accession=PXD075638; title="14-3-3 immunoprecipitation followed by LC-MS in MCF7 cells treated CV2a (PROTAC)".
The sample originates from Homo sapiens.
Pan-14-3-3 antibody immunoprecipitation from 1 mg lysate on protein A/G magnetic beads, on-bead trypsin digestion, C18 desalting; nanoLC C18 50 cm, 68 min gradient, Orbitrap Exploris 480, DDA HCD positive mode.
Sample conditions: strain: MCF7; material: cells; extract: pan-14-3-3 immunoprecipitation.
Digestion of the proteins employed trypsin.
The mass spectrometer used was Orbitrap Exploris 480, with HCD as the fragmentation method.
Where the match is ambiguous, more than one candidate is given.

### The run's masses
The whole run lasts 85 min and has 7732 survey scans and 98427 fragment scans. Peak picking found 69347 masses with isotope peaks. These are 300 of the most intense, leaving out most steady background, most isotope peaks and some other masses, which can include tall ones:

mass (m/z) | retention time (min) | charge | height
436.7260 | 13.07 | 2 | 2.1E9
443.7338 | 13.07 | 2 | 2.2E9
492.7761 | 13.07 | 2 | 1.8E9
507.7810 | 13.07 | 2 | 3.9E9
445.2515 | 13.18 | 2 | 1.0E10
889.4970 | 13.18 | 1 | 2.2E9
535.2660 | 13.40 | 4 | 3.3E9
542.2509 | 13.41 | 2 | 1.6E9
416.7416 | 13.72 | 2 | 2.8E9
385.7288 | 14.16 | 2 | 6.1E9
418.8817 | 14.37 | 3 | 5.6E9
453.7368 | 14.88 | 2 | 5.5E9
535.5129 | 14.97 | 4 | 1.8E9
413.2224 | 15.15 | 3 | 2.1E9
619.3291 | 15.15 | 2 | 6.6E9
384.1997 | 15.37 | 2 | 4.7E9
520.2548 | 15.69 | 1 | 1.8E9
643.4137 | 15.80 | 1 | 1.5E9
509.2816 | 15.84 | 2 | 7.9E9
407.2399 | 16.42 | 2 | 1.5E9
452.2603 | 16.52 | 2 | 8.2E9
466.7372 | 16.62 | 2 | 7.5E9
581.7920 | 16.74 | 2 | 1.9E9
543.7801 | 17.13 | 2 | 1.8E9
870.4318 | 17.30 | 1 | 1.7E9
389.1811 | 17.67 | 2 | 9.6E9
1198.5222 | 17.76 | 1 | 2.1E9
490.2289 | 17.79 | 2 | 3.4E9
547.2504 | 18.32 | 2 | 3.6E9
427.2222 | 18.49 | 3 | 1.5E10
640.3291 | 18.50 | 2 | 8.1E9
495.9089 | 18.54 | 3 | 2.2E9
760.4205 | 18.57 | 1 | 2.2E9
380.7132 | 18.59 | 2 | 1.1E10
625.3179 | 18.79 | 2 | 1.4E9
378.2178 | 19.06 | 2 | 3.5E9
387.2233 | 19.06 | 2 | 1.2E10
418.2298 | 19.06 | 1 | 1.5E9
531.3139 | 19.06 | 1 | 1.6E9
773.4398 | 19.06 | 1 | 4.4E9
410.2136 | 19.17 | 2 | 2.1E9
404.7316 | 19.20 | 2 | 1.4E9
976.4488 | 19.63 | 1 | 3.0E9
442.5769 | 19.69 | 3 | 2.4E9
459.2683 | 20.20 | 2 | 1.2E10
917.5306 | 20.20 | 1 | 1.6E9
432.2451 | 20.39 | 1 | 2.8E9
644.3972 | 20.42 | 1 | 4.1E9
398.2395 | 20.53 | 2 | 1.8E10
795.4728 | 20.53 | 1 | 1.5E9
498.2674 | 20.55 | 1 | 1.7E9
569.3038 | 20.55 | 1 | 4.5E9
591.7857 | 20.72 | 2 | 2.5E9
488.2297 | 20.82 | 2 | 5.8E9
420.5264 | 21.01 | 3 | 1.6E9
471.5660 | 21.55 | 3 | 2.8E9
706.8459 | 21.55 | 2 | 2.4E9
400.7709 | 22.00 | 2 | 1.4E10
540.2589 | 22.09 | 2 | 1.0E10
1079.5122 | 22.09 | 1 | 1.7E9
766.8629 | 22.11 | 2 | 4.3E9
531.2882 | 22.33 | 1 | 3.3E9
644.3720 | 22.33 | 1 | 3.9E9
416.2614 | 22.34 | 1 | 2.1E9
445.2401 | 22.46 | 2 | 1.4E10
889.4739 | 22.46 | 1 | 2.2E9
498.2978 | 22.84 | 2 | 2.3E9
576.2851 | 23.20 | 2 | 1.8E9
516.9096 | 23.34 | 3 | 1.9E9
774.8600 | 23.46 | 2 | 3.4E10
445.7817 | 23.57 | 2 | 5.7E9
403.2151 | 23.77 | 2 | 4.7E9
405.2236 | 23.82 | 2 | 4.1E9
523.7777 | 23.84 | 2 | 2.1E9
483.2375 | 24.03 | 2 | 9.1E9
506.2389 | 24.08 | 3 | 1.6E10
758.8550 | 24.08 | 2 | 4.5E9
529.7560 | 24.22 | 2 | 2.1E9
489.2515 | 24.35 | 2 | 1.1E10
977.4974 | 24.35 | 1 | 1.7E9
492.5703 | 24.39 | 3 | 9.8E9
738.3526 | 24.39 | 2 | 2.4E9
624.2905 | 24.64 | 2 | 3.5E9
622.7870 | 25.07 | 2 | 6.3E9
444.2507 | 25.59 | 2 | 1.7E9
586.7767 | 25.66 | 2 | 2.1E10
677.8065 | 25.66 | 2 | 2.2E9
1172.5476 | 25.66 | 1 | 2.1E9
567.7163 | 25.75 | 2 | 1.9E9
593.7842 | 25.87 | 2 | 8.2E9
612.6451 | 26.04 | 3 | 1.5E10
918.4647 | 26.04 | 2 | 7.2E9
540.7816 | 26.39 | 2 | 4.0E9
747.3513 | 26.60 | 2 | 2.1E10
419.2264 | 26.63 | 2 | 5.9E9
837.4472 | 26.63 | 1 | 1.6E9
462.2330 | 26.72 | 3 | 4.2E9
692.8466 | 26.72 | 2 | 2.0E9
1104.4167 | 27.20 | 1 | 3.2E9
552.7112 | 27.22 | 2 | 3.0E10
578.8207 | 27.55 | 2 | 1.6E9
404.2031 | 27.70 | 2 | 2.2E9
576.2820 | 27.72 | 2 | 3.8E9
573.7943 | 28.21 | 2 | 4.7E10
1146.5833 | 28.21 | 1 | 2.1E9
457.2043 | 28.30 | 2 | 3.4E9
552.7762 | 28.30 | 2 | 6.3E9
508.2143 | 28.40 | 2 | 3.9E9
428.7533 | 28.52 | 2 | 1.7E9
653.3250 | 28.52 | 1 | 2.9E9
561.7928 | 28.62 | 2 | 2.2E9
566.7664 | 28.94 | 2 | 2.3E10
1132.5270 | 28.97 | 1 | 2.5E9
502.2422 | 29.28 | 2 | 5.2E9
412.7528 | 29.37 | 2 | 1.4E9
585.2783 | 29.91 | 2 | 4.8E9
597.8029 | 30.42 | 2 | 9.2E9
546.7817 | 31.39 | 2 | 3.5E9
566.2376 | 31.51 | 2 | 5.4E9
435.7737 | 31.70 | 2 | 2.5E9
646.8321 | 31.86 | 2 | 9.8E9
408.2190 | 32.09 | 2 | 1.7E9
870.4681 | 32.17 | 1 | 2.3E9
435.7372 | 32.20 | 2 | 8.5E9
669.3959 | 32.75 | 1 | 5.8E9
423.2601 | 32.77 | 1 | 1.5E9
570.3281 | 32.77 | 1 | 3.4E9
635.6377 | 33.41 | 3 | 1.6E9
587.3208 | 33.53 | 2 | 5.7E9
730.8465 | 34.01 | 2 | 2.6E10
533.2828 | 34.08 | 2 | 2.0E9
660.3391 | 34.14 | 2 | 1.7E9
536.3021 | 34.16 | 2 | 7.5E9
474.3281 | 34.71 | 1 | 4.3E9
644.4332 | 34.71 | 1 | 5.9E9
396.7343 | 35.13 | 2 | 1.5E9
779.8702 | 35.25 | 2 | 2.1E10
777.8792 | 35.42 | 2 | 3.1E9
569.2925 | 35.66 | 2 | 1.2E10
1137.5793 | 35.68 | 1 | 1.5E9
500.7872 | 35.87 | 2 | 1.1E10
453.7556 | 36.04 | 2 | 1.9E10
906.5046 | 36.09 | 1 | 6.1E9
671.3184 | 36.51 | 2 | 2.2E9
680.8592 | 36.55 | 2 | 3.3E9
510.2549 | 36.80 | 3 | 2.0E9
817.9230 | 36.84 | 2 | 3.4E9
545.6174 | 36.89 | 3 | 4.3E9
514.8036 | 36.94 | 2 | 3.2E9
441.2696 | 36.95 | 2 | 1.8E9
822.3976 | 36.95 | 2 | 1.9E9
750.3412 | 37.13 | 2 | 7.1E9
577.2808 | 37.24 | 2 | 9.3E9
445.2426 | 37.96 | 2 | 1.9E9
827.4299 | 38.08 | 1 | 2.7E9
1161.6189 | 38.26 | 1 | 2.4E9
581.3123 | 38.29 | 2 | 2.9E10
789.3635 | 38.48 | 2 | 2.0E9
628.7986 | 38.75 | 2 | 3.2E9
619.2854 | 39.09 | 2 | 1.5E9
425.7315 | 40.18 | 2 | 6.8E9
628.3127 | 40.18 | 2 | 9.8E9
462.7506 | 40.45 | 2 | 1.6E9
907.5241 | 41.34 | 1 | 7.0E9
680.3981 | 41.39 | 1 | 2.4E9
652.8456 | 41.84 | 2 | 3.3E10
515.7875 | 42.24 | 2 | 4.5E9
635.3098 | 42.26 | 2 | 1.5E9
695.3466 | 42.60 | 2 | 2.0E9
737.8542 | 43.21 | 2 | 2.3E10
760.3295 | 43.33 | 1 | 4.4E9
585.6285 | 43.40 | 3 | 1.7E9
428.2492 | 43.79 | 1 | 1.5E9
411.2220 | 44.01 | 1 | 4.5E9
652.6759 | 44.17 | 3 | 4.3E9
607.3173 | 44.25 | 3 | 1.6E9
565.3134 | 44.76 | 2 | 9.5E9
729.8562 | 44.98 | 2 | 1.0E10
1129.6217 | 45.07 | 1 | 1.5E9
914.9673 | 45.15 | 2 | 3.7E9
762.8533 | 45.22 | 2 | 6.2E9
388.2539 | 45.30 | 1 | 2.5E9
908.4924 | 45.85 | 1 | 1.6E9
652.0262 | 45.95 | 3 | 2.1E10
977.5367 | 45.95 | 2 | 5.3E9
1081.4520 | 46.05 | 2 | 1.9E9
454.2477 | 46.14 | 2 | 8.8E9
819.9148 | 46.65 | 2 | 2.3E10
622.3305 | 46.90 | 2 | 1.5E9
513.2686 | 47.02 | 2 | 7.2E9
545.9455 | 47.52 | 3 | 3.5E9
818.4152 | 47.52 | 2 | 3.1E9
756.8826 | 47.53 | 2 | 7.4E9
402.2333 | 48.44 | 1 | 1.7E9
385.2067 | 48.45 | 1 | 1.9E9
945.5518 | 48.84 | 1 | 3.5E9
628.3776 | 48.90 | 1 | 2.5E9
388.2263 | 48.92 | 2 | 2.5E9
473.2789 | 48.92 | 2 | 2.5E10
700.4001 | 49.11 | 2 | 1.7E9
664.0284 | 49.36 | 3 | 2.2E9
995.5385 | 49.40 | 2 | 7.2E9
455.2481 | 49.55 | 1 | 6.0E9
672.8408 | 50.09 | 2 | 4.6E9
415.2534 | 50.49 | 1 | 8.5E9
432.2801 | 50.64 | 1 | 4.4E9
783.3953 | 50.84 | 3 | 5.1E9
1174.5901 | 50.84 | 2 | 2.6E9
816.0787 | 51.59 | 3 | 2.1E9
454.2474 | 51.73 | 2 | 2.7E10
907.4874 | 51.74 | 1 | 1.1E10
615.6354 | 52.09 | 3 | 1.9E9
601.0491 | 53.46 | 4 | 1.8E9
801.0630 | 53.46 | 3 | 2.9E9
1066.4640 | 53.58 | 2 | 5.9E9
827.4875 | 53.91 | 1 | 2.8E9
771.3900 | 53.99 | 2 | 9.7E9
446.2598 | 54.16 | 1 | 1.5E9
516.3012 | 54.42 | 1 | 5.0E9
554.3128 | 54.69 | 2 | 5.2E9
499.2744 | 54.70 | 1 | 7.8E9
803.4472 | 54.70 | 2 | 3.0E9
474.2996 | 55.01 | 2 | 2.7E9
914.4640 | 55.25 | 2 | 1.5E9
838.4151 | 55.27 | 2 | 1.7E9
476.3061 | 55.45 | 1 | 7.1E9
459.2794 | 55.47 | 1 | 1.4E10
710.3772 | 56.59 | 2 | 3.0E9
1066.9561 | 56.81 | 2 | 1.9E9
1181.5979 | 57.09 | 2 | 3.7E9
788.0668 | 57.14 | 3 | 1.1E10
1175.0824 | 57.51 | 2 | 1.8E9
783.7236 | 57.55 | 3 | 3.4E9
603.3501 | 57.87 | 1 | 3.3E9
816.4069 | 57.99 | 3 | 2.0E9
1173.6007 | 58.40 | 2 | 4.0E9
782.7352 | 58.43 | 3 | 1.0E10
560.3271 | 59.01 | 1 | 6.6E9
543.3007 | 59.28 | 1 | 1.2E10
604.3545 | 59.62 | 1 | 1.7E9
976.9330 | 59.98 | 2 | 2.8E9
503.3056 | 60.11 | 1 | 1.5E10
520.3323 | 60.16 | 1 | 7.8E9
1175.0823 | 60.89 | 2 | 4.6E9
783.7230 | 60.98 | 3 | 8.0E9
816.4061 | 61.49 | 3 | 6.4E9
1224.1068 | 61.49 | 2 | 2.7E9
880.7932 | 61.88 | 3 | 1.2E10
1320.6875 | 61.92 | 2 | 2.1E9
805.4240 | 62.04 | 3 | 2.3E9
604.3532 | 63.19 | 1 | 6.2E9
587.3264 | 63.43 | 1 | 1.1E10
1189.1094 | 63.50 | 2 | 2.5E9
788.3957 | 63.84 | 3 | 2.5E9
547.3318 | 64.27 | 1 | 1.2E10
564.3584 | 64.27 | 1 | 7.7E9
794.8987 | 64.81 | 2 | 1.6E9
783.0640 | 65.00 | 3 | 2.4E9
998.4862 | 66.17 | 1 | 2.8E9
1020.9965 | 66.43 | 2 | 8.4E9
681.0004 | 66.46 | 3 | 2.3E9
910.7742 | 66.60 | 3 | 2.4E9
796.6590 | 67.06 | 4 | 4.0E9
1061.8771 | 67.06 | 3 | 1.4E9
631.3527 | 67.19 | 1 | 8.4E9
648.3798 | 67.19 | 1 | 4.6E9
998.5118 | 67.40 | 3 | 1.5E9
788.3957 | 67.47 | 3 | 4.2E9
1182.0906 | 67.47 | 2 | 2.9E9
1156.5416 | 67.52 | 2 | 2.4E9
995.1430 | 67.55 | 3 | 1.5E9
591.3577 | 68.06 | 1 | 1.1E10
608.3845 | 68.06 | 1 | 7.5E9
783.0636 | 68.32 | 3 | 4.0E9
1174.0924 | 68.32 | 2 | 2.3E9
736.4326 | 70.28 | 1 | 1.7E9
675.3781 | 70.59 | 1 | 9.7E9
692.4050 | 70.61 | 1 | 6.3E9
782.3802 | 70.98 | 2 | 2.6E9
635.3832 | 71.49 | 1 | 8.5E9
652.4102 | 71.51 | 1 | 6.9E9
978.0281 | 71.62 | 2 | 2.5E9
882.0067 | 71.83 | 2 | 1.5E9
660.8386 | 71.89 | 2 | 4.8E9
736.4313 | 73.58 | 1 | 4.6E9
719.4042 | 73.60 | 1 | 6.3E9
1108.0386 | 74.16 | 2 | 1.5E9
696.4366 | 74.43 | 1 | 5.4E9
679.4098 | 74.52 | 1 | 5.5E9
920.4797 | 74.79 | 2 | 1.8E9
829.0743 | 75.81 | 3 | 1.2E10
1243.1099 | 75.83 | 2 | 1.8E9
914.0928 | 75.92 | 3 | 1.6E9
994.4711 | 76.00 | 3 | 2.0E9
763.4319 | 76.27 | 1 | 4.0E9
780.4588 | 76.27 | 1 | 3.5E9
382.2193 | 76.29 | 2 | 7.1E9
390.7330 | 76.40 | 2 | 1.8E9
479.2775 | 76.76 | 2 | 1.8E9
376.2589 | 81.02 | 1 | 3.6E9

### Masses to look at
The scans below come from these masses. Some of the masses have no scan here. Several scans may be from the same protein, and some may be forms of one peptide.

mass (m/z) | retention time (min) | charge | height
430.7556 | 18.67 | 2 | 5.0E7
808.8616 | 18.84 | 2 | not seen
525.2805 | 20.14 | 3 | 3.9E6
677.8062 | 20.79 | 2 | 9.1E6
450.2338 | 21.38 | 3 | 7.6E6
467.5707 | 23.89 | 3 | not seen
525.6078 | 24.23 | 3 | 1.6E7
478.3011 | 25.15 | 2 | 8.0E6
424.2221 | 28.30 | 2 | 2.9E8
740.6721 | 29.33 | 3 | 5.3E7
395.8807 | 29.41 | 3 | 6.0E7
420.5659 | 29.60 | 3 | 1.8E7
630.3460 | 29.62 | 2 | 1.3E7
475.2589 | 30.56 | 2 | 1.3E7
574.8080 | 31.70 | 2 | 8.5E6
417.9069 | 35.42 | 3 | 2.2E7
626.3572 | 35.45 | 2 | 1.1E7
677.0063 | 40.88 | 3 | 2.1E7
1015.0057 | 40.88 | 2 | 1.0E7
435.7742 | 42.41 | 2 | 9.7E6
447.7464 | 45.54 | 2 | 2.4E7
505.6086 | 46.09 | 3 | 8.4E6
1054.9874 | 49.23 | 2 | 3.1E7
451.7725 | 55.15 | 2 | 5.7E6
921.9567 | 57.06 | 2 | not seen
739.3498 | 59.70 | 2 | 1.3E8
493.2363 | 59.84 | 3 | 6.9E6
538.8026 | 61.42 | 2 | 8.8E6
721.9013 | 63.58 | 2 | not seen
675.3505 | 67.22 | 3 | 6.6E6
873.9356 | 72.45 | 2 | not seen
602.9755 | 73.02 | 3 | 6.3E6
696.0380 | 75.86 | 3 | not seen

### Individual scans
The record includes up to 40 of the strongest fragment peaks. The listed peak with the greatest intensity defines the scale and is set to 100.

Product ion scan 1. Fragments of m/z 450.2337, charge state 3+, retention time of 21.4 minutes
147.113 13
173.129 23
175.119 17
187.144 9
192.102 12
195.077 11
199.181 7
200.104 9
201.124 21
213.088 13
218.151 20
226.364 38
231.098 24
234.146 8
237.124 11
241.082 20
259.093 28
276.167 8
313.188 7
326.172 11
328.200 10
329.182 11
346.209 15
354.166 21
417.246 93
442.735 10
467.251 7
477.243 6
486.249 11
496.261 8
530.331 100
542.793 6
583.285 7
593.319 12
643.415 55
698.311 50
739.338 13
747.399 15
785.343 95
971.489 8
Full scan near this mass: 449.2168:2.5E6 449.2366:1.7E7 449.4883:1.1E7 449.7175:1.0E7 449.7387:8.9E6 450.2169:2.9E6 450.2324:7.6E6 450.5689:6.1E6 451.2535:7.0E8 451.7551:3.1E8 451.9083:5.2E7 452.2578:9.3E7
Best hit: YTISHTQLETR (90%)
Peak assignments: 175.119 y1 | 276.167 y2 | 747.399 y6 | 442.735 y7²⁺ | 971.489 y8 | 486.249 y8²⁺ | 542.793 y9²⁺ | 593.319 y10²⁺ | 477.243 y8-H2O²⁺ | 237.124 a2

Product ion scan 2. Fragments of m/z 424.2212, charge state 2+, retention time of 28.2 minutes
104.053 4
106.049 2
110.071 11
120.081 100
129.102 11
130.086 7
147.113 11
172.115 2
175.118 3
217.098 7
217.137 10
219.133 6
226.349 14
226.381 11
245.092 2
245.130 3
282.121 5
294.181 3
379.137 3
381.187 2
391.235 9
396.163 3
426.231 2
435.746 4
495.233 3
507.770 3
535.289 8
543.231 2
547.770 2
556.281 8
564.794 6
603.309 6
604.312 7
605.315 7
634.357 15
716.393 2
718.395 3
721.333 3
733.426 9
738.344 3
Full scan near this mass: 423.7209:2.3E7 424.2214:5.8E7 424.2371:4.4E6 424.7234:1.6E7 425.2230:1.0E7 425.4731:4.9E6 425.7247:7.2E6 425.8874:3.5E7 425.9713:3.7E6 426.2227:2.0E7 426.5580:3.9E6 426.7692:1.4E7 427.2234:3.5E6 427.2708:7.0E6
Best hit: MIEDAIR (90%)
Peak assignments: 175.118 y1 | 603.309 y5 | 716.393 y6 | 245.130 b2 | 217.137 a2 | 104.053 imm. M

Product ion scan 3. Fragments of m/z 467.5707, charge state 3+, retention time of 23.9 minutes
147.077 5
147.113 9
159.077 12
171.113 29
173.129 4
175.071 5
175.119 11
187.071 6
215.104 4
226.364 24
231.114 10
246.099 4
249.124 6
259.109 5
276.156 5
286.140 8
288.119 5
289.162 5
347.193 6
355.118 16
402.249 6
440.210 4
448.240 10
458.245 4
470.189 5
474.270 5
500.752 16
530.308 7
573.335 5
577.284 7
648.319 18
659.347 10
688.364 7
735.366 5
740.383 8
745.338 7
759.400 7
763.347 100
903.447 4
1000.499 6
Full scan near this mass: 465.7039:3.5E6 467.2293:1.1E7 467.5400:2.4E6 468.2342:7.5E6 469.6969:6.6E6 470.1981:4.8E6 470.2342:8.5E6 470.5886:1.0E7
Best hit: TGELPYSHINNR (99%)
Peak assignments: 175.119 y1 | 289.162 y2 | 740.383 y6 | 903.447 y7 | 1000.499 y8 | 500.752 y8²⁺ | 159.077 b2 | 288.119 b3

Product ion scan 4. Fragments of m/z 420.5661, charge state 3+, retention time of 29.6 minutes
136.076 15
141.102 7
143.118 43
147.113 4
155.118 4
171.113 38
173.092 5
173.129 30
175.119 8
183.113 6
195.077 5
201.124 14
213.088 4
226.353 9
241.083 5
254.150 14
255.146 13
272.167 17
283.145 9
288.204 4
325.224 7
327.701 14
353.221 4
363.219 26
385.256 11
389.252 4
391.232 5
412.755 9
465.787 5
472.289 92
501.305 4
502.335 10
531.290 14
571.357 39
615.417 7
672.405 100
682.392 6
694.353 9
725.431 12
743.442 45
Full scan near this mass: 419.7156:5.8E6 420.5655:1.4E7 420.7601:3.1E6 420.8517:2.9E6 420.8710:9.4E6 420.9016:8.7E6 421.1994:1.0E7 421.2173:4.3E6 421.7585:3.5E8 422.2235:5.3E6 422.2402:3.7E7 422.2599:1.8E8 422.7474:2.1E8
Best hit: EEASDLLLNKK (90%)
Peak assignments: 147.113 y1 | 389.252 y3 | 502.335 y4 | 615.417 y5 | 465.787 y8²⁺ | 501.305 y9²⁺ | 241.083 b2-H2O

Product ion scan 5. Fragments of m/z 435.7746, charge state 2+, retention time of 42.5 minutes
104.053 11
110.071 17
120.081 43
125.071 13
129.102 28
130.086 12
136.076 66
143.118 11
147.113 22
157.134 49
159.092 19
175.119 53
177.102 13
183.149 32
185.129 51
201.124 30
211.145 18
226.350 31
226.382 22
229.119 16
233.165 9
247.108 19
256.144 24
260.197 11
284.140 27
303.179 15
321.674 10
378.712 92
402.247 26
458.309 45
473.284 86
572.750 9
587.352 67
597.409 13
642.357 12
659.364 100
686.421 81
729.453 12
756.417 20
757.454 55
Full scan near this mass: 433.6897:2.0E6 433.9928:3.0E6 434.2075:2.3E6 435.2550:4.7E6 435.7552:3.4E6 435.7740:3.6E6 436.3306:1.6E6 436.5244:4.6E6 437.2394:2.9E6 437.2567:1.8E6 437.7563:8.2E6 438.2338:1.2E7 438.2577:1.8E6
Best hit: LAVEAVLR (90%)
Peak assignments: 175.119 y1 | 458.309 y4 | 587.352 y5 | 686.421 y6 | 757.454 y7 | 185.129 b2 | 157.134 a2

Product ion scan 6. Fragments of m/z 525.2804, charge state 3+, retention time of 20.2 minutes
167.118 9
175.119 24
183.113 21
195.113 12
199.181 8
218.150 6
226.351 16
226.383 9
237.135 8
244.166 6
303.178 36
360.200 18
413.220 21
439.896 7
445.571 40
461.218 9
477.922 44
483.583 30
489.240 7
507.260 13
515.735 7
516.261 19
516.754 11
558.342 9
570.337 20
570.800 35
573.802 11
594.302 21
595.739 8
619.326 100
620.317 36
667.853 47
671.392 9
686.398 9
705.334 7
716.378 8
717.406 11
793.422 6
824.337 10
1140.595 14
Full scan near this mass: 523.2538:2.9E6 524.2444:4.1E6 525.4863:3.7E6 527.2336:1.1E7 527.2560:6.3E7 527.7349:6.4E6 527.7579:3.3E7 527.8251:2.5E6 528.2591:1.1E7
Best hit: AAPPPPGYHQNGVIR (99%)
Peak assignments: 175.119 y1 | 558.342 y5 | 686.398 y6 | 1140.595 y10 | 570.800 y10²⁺ | 619.326 y11²⁺ | 667.853 y12²⁺ | 445.571 y12³⁺ | 716.378 y13²⁺ | 477.922 y13³⁺

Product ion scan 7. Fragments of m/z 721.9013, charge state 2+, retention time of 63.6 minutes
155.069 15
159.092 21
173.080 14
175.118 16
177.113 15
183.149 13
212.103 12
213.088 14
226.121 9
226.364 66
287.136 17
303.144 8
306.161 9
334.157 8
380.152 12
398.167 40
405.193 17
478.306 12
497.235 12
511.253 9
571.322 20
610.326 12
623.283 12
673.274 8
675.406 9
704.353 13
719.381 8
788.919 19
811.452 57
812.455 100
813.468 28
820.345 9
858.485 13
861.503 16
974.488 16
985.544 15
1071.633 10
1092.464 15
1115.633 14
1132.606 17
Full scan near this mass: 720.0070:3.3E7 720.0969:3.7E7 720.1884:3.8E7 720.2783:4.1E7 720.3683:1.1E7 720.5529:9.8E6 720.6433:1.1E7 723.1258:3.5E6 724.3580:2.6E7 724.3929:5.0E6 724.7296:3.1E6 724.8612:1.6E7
Best hit: not identified

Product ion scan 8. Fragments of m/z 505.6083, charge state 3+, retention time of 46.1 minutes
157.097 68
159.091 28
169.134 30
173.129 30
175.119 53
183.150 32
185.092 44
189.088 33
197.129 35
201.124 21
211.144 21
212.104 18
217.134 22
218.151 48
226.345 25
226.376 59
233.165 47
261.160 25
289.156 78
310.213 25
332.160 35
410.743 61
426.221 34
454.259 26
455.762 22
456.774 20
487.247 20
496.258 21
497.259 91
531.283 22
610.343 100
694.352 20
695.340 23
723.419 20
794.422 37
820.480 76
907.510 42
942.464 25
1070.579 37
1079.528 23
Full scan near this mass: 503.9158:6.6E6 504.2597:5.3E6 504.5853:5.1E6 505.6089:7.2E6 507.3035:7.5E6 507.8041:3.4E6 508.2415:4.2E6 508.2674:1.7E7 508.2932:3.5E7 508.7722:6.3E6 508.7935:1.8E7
Best hit: SPFIYSPIIAHNR (99%)
Peak assignments: 175.119 y1 | 426.221 y3 | 497.259 y4 | 610.343 y5 | 723.419 y6 | 820.480 y7 | 410.743 y7²⁺ | 907.510 y8 | 454.259 y8²⁺ | 1070.579 y9 | 185.092 b2 | 332.160 b3 | 695.340 b6 | 157.097 a2 | 183.150 internal PI-CO | 211.144 internal PI | 233.165 internal FI-CO | 261.160 internal FI

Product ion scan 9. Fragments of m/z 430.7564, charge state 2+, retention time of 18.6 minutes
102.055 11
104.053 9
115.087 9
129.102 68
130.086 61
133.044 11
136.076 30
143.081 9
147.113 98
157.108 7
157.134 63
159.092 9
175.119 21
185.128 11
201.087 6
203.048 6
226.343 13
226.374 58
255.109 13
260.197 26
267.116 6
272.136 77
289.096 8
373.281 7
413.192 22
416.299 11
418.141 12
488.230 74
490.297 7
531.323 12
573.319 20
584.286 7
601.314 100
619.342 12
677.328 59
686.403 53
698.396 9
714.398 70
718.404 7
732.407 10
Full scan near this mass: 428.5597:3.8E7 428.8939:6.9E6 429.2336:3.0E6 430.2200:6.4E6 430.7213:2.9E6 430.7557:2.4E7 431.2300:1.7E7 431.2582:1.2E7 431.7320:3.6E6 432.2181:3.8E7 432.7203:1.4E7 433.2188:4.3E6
Best hit: KTEELLK (60%); alternatively RAMELLK (15%)
Peak assignments, assuming the first: 147.113 y1 | 260.197 y2 | 373.281 y3 | 732.407 y6 | 488.230 b4 | 601.314 b5 | 714.398 b6 | 129.102 y1-H2O | 130.086 y1-NH3 | 584.286 b5-NH3 | 573.319 a5 | 686.403 a6 | 102.055 imm. E

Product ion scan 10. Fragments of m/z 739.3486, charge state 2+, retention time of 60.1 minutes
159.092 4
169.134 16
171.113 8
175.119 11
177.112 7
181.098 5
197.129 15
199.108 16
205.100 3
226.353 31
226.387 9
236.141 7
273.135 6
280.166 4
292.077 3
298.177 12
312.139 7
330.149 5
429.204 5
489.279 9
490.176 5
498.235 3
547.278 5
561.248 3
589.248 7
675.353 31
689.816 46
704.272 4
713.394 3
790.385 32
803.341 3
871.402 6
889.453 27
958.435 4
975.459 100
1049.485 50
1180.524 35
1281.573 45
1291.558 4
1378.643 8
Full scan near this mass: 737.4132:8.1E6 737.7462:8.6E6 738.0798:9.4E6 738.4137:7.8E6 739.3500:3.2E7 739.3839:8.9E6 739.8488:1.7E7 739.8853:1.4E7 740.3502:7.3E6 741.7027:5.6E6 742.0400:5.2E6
Best hit: VPTMC(+57.02)VDWSNIR (99%)
Peak assignments: 175.119 y1 | 489.279 y4 | 675.353 y5 | 790.385 y6 | 889.453 y7 | 1049.485 y8 | 1180.524 y9 | 1281.573 y10 | 689.816 y11²⁺ | 197.129 b2 | 298.177 b3 | 589.248 b5 | 803.341 b7 | 280.166 b3-H2O | 169.134 a2 | 171.113 internal PT-CO | 181.098 internal PT-H2O | 199.108 internal PT | 292.077 internal MC(+57.02) | 312.139 internal PTM-H2O | 330.149 internal PTM | 490.176 internal PTMC(+57.02) | 704.272 internal PTMC(+57.02)VD | 159.092 imm. W

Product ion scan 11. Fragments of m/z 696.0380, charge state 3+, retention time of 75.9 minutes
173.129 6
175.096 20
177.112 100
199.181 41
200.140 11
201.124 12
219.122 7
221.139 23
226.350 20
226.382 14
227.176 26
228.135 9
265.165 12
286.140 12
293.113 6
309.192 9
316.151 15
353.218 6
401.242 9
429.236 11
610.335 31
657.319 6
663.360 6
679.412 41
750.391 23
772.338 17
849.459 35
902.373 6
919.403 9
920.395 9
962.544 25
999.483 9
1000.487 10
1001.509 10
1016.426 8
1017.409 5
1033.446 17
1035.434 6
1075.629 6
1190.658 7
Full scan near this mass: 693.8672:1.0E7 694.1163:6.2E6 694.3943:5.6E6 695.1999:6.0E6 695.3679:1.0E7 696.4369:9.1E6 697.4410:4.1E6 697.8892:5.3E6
Best hit: unassigned

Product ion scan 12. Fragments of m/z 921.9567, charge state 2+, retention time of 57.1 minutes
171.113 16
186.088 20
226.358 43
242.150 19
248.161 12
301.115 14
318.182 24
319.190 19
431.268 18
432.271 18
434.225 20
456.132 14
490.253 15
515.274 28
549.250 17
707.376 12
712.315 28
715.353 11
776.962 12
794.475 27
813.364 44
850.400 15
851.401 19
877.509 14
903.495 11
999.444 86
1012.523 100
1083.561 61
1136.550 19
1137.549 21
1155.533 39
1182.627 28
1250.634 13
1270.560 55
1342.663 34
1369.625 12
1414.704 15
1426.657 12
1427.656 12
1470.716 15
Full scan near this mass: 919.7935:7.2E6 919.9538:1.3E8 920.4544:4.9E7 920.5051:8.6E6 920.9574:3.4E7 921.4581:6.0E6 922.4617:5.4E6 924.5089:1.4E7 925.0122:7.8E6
Best hit: VAAMQC(+57.02)VAPSIAEPGWR (99%)
Peak assignments: 515.274 y4 | 715.353 y6 | 1012.523 y9 | 1083.561 y10 | 1182.627 y11 | 1342.663 y12 | 1470.716 y13 | 171.113 b2 | 242.150 b3

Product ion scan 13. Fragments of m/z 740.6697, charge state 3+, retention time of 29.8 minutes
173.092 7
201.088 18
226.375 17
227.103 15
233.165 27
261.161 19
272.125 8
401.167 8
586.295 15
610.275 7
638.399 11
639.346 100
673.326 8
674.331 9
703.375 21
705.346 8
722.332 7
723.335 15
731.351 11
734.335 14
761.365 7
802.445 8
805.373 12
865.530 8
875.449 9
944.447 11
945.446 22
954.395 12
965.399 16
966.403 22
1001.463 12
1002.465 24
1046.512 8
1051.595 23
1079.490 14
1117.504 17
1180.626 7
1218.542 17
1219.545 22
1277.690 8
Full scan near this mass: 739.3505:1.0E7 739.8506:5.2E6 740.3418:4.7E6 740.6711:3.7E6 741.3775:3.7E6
Best hit: not identified

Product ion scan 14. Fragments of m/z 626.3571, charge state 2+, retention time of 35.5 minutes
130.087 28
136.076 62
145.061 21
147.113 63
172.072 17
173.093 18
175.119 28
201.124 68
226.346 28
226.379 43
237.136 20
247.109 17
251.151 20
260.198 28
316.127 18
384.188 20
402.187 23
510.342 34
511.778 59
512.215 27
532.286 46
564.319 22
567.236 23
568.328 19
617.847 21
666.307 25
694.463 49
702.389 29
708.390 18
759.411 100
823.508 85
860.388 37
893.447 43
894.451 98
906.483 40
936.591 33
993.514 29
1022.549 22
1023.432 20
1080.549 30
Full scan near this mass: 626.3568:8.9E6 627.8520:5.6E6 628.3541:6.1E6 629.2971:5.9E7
Best hit: GSGNLEAIHIIK (99%)
Peak assignments: 147.113 y1 | 260.198 y2 | 510.342 y4 | 694.463 y6 | 823.508 y7 | 936.591 y8 | 145.061 b2 | 316.127 b4 | 130.087 y1-NH3 | 617.847 precursor-NH3²⁺

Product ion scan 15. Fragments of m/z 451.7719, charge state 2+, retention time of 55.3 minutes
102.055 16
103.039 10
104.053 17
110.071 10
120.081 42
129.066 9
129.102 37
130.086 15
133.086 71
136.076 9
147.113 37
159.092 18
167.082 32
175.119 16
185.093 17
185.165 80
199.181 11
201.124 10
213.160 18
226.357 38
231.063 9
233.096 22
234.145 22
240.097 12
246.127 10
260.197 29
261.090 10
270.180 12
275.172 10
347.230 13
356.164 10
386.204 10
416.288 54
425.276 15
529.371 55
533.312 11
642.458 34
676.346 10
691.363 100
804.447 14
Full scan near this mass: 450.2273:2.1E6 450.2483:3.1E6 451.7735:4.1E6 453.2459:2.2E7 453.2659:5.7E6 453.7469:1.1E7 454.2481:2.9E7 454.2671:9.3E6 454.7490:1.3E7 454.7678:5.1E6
Best hit: EMILGVLK (99%)
Peak assignments: 147.113 y1 | 260.197 y2 | 416.288 y4 | 529.371 y5 | 642.458 y6 | 261.090 b2 | 129.102 y1-H2O | 130.086 y1-NH3 | 356.164 b3-H2O | 102.055 a1 | 233.096 a2 | 270.180 internal LGV | 104.053 imm. M

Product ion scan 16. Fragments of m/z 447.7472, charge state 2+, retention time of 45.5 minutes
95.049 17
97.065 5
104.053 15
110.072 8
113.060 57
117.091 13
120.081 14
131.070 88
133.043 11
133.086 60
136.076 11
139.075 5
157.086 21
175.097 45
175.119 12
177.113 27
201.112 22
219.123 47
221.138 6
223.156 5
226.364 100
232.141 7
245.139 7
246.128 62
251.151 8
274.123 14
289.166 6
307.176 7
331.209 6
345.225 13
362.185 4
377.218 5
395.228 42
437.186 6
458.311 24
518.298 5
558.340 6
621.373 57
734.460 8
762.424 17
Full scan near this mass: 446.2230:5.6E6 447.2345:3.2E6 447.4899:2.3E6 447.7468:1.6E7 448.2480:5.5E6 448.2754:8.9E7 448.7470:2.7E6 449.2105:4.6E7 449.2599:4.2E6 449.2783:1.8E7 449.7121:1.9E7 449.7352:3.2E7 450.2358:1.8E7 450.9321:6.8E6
Best hit: C(+57.02)LYLIGR (99%)
Peak assignments: 175.119 y1 | 232.141 y2 | 345.225 y3 | 458.311 y4 | 621.373 y5 | 734.460 y6 | 274.123 b2 | 437.186 b3 | 133.043 a1 | 246.128 a2 | 136.076 imm. Y

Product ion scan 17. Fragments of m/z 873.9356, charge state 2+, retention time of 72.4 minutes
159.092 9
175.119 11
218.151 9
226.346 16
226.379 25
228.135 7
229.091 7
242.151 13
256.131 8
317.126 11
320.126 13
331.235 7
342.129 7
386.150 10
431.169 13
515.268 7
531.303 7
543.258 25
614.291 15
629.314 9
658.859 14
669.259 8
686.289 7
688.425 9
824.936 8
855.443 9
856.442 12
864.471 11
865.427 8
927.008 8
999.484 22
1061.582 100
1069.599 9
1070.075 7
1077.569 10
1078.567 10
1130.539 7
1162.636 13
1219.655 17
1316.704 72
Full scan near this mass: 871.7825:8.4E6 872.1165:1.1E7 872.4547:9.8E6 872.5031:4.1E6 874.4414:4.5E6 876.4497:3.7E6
Best hit: MANNPGTPFEGVLMLR (90%)
Peak assignments: 175.119 y1 | 688.425 y6 | 1061.582 y9 | 531.303 y9²⁺ | 1162.636 y10 | 1219.655 y11 | 1316.704 y12 | 658.859 y12²⁺ | 317.126 b3 | 431.169 b4 | 686.289 b7 | 669.259 b7-NH3 | 865.427 precursor-NH3²⁺ | 229.091 internal NN | 256.131 internal PGT

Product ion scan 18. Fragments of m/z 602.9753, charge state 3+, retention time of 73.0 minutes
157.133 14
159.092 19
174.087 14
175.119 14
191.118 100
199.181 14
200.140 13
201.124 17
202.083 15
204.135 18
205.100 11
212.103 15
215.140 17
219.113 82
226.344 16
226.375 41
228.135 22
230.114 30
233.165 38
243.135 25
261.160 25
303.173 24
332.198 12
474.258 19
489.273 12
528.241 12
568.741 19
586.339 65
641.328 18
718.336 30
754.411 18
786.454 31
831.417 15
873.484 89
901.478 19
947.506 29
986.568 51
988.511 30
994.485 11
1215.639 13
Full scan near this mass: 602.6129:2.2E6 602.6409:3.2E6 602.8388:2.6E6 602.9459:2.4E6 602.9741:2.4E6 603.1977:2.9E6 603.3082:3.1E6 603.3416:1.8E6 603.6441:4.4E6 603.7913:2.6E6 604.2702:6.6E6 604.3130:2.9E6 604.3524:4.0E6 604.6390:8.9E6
Best hit: NSEFINLSFLLDHEK picked at isotope +1 (90%)
Peak assignments: 528.241 y4 | 641.328 y5 | 754.411 y6 | 901.478 y7 | 988.511 y8 | 1215.639 y10 | 202.083 b2 | 174.087 a2

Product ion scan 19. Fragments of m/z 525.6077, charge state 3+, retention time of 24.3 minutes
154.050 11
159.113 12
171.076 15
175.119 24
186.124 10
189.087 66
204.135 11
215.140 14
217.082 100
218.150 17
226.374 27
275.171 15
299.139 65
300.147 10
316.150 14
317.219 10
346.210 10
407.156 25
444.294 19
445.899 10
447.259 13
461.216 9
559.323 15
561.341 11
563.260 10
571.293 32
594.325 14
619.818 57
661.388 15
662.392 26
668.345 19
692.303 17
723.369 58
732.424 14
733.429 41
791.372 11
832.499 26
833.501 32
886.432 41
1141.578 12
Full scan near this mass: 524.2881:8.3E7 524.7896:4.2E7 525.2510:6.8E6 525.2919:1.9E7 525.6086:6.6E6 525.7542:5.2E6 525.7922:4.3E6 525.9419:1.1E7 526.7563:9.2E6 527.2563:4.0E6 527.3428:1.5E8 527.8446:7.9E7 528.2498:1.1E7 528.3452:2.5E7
Compared with scan 6, this peptide measures about 0.98 Da heavier. Shared peaks include scan 6's y1. Shifted by that mass, divided by the ion's charge: scan 6's y5 to 559.323, y10 to 1141.578, y10²⁺ to 571.293, y11²⁺ to 619.818, y12²⁺ to 668.345.
Best hit: AAPPPPGYHQN(+0.98)GVIR (90%)
Peak assignments: 175.119 y1 | 444.294 y4 | 559.323 y5 | 1141.578 y10 | 571.293 y10²⁺ | 619.818 y11²⁺ | 668.345 y12²⁺ | 445.899 y12³⁺

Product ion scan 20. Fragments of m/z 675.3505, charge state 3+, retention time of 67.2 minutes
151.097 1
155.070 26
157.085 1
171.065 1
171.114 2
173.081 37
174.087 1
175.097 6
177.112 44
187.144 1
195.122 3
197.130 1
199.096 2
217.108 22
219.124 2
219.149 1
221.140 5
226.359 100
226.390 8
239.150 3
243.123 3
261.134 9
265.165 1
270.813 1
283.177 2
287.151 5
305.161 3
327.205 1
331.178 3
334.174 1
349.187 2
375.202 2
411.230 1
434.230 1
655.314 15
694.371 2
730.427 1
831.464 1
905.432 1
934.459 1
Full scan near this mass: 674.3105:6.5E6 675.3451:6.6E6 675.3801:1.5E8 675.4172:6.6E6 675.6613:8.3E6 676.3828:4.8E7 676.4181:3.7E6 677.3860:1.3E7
Best hit: unidentified

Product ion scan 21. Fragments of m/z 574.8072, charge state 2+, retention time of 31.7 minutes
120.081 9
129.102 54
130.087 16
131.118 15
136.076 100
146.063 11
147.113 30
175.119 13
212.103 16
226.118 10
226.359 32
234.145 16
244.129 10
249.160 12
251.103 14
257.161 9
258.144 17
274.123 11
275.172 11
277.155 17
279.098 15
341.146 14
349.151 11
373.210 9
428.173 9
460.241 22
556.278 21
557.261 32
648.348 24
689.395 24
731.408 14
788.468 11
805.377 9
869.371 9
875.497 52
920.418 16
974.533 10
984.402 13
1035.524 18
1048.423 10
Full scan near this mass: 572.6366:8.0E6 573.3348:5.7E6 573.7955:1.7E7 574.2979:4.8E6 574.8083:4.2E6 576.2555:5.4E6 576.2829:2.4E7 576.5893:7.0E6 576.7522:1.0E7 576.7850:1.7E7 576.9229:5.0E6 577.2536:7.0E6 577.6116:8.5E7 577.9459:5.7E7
Best hit: IC(+57.02)SVSQISVR (99%)
Peak assignments: 175.119 y1 | 689.395 y6 | 788.468 y7 | 875.497 y8 | 1035.524 y9 | 274.123 b2 | 257.161 y2-NH3

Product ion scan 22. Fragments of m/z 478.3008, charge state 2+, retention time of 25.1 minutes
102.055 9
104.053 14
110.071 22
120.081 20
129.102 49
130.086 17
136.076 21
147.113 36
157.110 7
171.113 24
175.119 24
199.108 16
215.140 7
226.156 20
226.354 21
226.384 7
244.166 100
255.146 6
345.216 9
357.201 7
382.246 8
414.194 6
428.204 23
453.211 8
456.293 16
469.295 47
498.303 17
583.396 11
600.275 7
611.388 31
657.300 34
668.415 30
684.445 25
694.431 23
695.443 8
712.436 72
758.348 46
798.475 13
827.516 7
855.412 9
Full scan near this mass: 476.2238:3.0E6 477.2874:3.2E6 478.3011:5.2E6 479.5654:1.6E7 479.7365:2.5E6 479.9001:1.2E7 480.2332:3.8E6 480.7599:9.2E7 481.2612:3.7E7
Best hit: RDLLLTPK (70%); alternatively RDLILTPK (30%)
Peak assignments, assuming the first: 147.113 y1 | 244.166 y2 | 345.216 y3 | 498.303 b4 | 611.388 b5 | 712.436 b6 | 129.102 y1-H2O | 130.086 y1-NH3 | 226.156 y2-H2O | 694.431 b6-H2O | 583.396 a5 | 684.445 a6 | 469.295 precursor-H2O²⁺ | 171.113 internal TP-CO | 199.108 internal TP | 215.140 internal LT

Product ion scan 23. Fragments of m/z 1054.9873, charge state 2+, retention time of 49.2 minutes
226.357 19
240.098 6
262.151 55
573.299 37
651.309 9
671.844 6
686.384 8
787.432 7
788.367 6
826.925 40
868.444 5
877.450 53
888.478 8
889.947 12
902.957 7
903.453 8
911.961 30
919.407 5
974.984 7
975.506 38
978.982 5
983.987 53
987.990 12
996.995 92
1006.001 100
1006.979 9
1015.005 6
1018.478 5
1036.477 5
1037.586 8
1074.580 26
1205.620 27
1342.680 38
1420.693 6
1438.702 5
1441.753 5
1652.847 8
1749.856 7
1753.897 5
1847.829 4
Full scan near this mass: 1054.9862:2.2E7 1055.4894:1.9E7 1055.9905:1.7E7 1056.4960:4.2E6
Best hit: STS(+79.97)TPNVHMVSTTLPVDSR (60%); alternatively STST(+79.97)PNVHMVSTTLPVDSR (25%); alternatively S(+79.97)TSTPNVHMVSTTLPVDSR (15%)
Peak assignments, assuming the first: 262.151 y2 | 573.299 y5 | 686.384 y6 | 787.432 y7 | 888.478 y8 | 975.506 y9 | 1074.580 y10 | 1205.620 y11 | 1342.680 y12 | 671.844 y12²⁺ | 1441.753 y13 | 1652.847 y15 | 826.925 y15²⁺ | 1753.897 y16 | 877.450 y16²⁺ | 1847.829 b17 | 868.444 y16-H2O²⁺ | 911.961 y17-H3PO4²⁺ | 1438.702 b14-H3PO4 | 1749.856 b17-H3PO4 | 1006.001 precursor-H3PO4²⁺

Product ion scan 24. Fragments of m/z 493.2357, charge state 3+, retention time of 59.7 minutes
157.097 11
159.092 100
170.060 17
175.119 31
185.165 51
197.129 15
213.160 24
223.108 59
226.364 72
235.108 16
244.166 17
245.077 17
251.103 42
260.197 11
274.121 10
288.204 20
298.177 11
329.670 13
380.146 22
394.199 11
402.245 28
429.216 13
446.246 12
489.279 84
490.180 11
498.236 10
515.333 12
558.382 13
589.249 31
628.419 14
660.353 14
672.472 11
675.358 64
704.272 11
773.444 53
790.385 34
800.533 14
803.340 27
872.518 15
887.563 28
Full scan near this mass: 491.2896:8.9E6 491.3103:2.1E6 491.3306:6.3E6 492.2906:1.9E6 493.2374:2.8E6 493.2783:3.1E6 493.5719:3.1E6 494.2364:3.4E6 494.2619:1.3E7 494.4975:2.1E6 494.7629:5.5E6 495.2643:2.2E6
Same neutral mass as scan 10, at another charge and at about the same time. The peaks in common include scan 10's b2, b3, b5, b7, y1, y4, y5 and y6.
Best hit: VPTMC(+57.02)VDWSNIR (99%)
Peak assignments: 175.119 y1 | 288.204 y2 | 402.245 y3 | 489.279 y4 | 675.358 y5 | 790.385 y6 | 197.129 b2 | 298.177 b3 | 429.216 b4 | 589.249 b5 | 803.340 b7 | 329.670 y5-NH3²⁺ | 274.121 internal WS | 490.180 internal PTMC(+57.02) | 704.272 internal PTMC(+57.02)VD | 159.092 imm. W

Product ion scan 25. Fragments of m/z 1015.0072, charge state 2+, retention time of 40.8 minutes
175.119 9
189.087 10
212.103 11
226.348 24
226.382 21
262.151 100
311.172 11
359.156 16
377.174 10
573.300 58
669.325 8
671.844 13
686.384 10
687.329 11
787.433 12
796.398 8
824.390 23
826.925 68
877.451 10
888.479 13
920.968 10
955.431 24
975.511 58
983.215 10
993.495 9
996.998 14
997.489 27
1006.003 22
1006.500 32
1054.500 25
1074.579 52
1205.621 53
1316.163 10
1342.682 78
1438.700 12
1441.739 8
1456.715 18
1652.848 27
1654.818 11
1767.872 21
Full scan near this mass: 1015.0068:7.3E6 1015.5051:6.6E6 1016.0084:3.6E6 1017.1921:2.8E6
Best hit: STSTPNVHMVSTTLPVDSR (99%)
Peak assignments: 175.119 y1 | 262.151 y2 | 377.174 y3 | 573.300 y5 | 686.384 y6 | 787.433 y7 | 888.479 y8 | 975.511 y9 | 1074.579 y10 | 1205.621 y11 | 1342.682 y12 | 671.844 y12²⁺ | 1441.739 y13 | 877.451 y16²⁺ | 920.968 y17²⁺ | 189.087 b2 | 687.329 b7 | 824.390 b8 | 955.431 b9 | 1054.500 b10 | 1456.715 b14 | 1652.848 b16 | 826.925 b16²⁺ | 1767.872 b17 | 359.156 b4-H2O | 669.325 b7-H2O | 1438.700 b14-H2O | 796.398 a8 | 1006.003 precursor-H2O²⁺ | 1006.500 precursor-NH3²⁺ | 212.103 internal PN | 311.172 internal PNV

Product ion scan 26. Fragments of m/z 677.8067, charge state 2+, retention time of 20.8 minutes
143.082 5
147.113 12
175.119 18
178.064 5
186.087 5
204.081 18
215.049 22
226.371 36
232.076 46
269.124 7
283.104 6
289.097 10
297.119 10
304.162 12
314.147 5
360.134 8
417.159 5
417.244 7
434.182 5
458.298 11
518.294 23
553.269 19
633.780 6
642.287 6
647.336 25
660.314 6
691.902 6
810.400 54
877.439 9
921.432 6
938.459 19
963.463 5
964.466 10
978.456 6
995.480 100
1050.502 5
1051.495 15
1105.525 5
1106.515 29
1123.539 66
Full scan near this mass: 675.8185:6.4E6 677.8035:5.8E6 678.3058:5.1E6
Best hit: AC(+57.02)QGQYETIER (99%)
Peak assignments: 175.119 y1 | 304.162 y2 | 417.244 y3 | 518.294 y4 | 647.336 y5 | 810.400 y6 | 938.459 y7 | 995.480 y8 | 1123.539 y9 | 642.287 y10²⁺ | 232.076 b2 | 360.134 b3 | 417.159 b4 | 921.432 y7-NH3 | 978.456 y8-NH3 | 1105.525 y9-H2O | 1106.515 y9-NH3 | 553.269 y9-H2O²⁺ | 633.780 y10-NH3²⁺ | 204.081 a2 | 186.087 internal QG | 289.097 internal C(+57.02)Q | 314.147 internal QGQ

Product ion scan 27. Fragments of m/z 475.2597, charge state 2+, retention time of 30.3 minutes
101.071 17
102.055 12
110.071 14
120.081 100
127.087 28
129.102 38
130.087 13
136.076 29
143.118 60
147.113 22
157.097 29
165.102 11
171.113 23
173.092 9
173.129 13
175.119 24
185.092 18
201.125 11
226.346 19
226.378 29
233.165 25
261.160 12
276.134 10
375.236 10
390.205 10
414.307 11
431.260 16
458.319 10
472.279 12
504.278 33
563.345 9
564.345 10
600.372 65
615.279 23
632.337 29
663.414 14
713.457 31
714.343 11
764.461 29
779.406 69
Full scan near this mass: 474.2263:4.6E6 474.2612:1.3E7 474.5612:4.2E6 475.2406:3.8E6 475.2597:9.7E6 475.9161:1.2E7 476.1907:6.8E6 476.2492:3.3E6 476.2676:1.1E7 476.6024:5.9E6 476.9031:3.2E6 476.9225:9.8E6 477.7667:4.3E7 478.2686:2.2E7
Best hit: AVFQESIR (99%)
Peak assignments: 175.119 y1 | 375.236 y3 | 504.278 y4 | 632.337 y5 | 779.406 y6 | 390.205 y6²⁺ | 171.113 b2 | 143.118 a2 | 101.071 imm. Q | 102.055 imm. E | 120.081 imm. F

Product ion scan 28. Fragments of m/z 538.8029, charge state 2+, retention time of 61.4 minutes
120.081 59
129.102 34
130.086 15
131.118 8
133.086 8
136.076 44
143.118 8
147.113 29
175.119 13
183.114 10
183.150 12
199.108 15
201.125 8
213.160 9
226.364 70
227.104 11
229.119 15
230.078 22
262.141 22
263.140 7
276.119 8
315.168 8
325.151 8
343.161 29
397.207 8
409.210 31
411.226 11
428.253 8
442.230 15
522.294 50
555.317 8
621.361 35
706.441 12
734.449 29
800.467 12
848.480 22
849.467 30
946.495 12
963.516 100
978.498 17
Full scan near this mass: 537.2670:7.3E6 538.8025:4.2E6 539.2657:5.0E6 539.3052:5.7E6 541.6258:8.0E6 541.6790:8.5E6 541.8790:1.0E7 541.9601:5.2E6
Best hit: LN(+0.98)NLVLFDK (98%)
Peak assignments: 147.113 y1 | 262.141 y2 | 409.210 y3 | 522.294 y4 | 621.361 y5 | 734.449 y6 | 848.480 y7 | 963.516 y8 | 229.119 b2 | 343.161 b3 | 555.317 b5 | 129.102 y1-H2O | 130.086 y1-NH3 | 946.495 y8-NH3 | 325.151 b3-H2O | 201.125 a2 | 315.168 a3 | 213.160 internal LV | 230.078 internal N(+0.98)N | 442.230 internal N(+0.98)NLV | 120.081 imm. F

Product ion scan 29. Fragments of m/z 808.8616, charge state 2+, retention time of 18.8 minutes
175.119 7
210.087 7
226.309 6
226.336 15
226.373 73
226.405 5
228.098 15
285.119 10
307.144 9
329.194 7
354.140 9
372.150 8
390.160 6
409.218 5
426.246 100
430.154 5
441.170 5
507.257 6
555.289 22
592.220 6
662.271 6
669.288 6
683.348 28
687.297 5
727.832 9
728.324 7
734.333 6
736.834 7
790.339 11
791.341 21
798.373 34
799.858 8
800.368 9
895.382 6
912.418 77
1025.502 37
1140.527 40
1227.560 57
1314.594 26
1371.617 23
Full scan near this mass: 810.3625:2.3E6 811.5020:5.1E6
Best hit: GSTGSSDLNDQEPGPR (99%)
Peak assignments: 175.119 y1 | 329.194 y3 | 426.246 y4 | 555.289 y5 | 683.348 y6 | 798.373 y7 | 912.418 y8 | 1025.502 y9 | 1140.527 y10 | 1227.560 y11 | 1314.594 y12 | 1371.617 y13 | 736.834 y14²⁺ | 390.160 b5 | 592.220 b7 | 409.218 y4-NH3 | 727.832 y14-H2O²⁺ | 728.324 y14-NH3²⁺ | 228.098 b3-H2O | 285.119 b4-H2O | 372.150 b5-H2O | 687.297 b8-H2O | 799.858 precursor-H2O²⁺

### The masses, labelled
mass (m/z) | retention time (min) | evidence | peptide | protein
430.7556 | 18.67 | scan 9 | KTEELLK (uncertain) | -
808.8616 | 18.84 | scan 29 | GSTGSSDLNDQEPGPR | SYTL5
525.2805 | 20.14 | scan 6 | AAPPPPGYHQNGVIR | MYO1E
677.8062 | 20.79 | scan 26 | AC(+57.02)QGQYETIER | TBC1D10A
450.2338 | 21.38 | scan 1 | YTISHTQLETR | SYTL5
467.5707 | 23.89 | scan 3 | TGELPYSHINNR | RAF1
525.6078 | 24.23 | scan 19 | AAPPPPGYHQN(+0.98)GVIR | MYO1E
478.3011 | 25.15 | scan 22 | RDLLLTPK (I or L uncertain) | MYO1E (or a close relative)
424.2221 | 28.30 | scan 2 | MIEDAIR | RAF1
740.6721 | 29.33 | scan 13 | no label | -
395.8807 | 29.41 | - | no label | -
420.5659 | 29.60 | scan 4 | EEASDLLLNKK | MYO1E
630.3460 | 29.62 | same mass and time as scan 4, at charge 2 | EEASDLLLNKK | MYO1E
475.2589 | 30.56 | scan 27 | AVFQESIR | KIF2A
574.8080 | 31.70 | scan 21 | IC(+57.02)SVSQISVR | TRAPPC9
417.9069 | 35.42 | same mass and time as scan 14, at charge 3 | GSGNLEAIHIIK | CCT2
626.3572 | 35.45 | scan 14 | GSGNLEAIHIIK | CCT2
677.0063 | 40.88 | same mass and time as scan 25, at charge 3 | STSTPNVHMVSTTLPVDSR | RAF1
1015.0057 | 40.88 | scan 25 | STSTPNVHMVSTTLPVDSR | RAF1
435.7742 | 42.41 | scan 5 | LAVEAVLR | CCT2
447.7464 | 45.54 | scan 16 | C(+57.02)LYLIGR | MYO1E
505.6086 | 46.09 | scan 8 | SPFIYSPIIAHNR | TRAPPC9
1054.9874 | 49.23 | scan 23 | STS(+79.97)TPNVHMVSTTLPVDSR (site uncertain) | RAF1
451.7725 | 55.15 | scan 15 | EMILGVLK | SYTL5
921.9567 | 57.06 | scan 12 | VAAMQC(+57.02)VAPSIAEPGWR | TRAPPC9
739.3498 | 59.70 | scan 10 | VPTMC(+57.02)VDWSNIR | RAF1
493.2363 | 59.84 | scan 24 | VPTMC(+57.02)VDWSNIR | RAF1
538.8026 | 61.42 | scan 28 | LN(+0.98)NLVLFDK | RPS25
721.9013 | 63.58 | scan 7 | no label | -
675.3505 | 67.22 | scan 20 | no label | -
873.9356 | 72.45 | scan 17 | MANNPGTPFEGVLMLR | SYTL5
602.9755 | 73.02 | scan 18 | NSEFINLSFLLDHEK picked at isotope +1 | SYTL5
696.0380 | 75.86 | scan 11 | no label | -

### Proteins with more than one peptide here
- Scans 1, 15, 17, 18 and 29: 5 peptides of Synaptotagmin-like protein 5 (SYTL5, Q8TDW5). These scans cover residues 4-26, 231-246, 479-489 and 707-722 of its 730 residues.
- Scans 2, 3, 10, 23, 24 and 25: 4 peptides of RAF proto-oncogene serine/threonine-protein kinase (RAF1, P04049). These scans cover residues 180-191, 257-282 and 543-554 of its 648 residues.
- Scans 4, 6, 16, 19 and 22: 4 peptides of Unconventional myosin-Ie (MYO1E, Q12965). These scans cover residues 720-730, 782-796 and 954-968 of its 1108 residues. 1 of the peptides could also come from a close relative.
- Scans 5 and 14: 2 peptides of T-complex protein 1 subunit beta (CCT2, P78371). These scans cover residues 182-189 and 192-203 of its 535 residues.
- Scans 8, 12 and 21: 3 peptides of Trafficking protein particle complex subunit 9 (TRAPPC9, Q96Q05). These scans cover residues 38-47, 410-426 and 569-581 of its 1148 residues.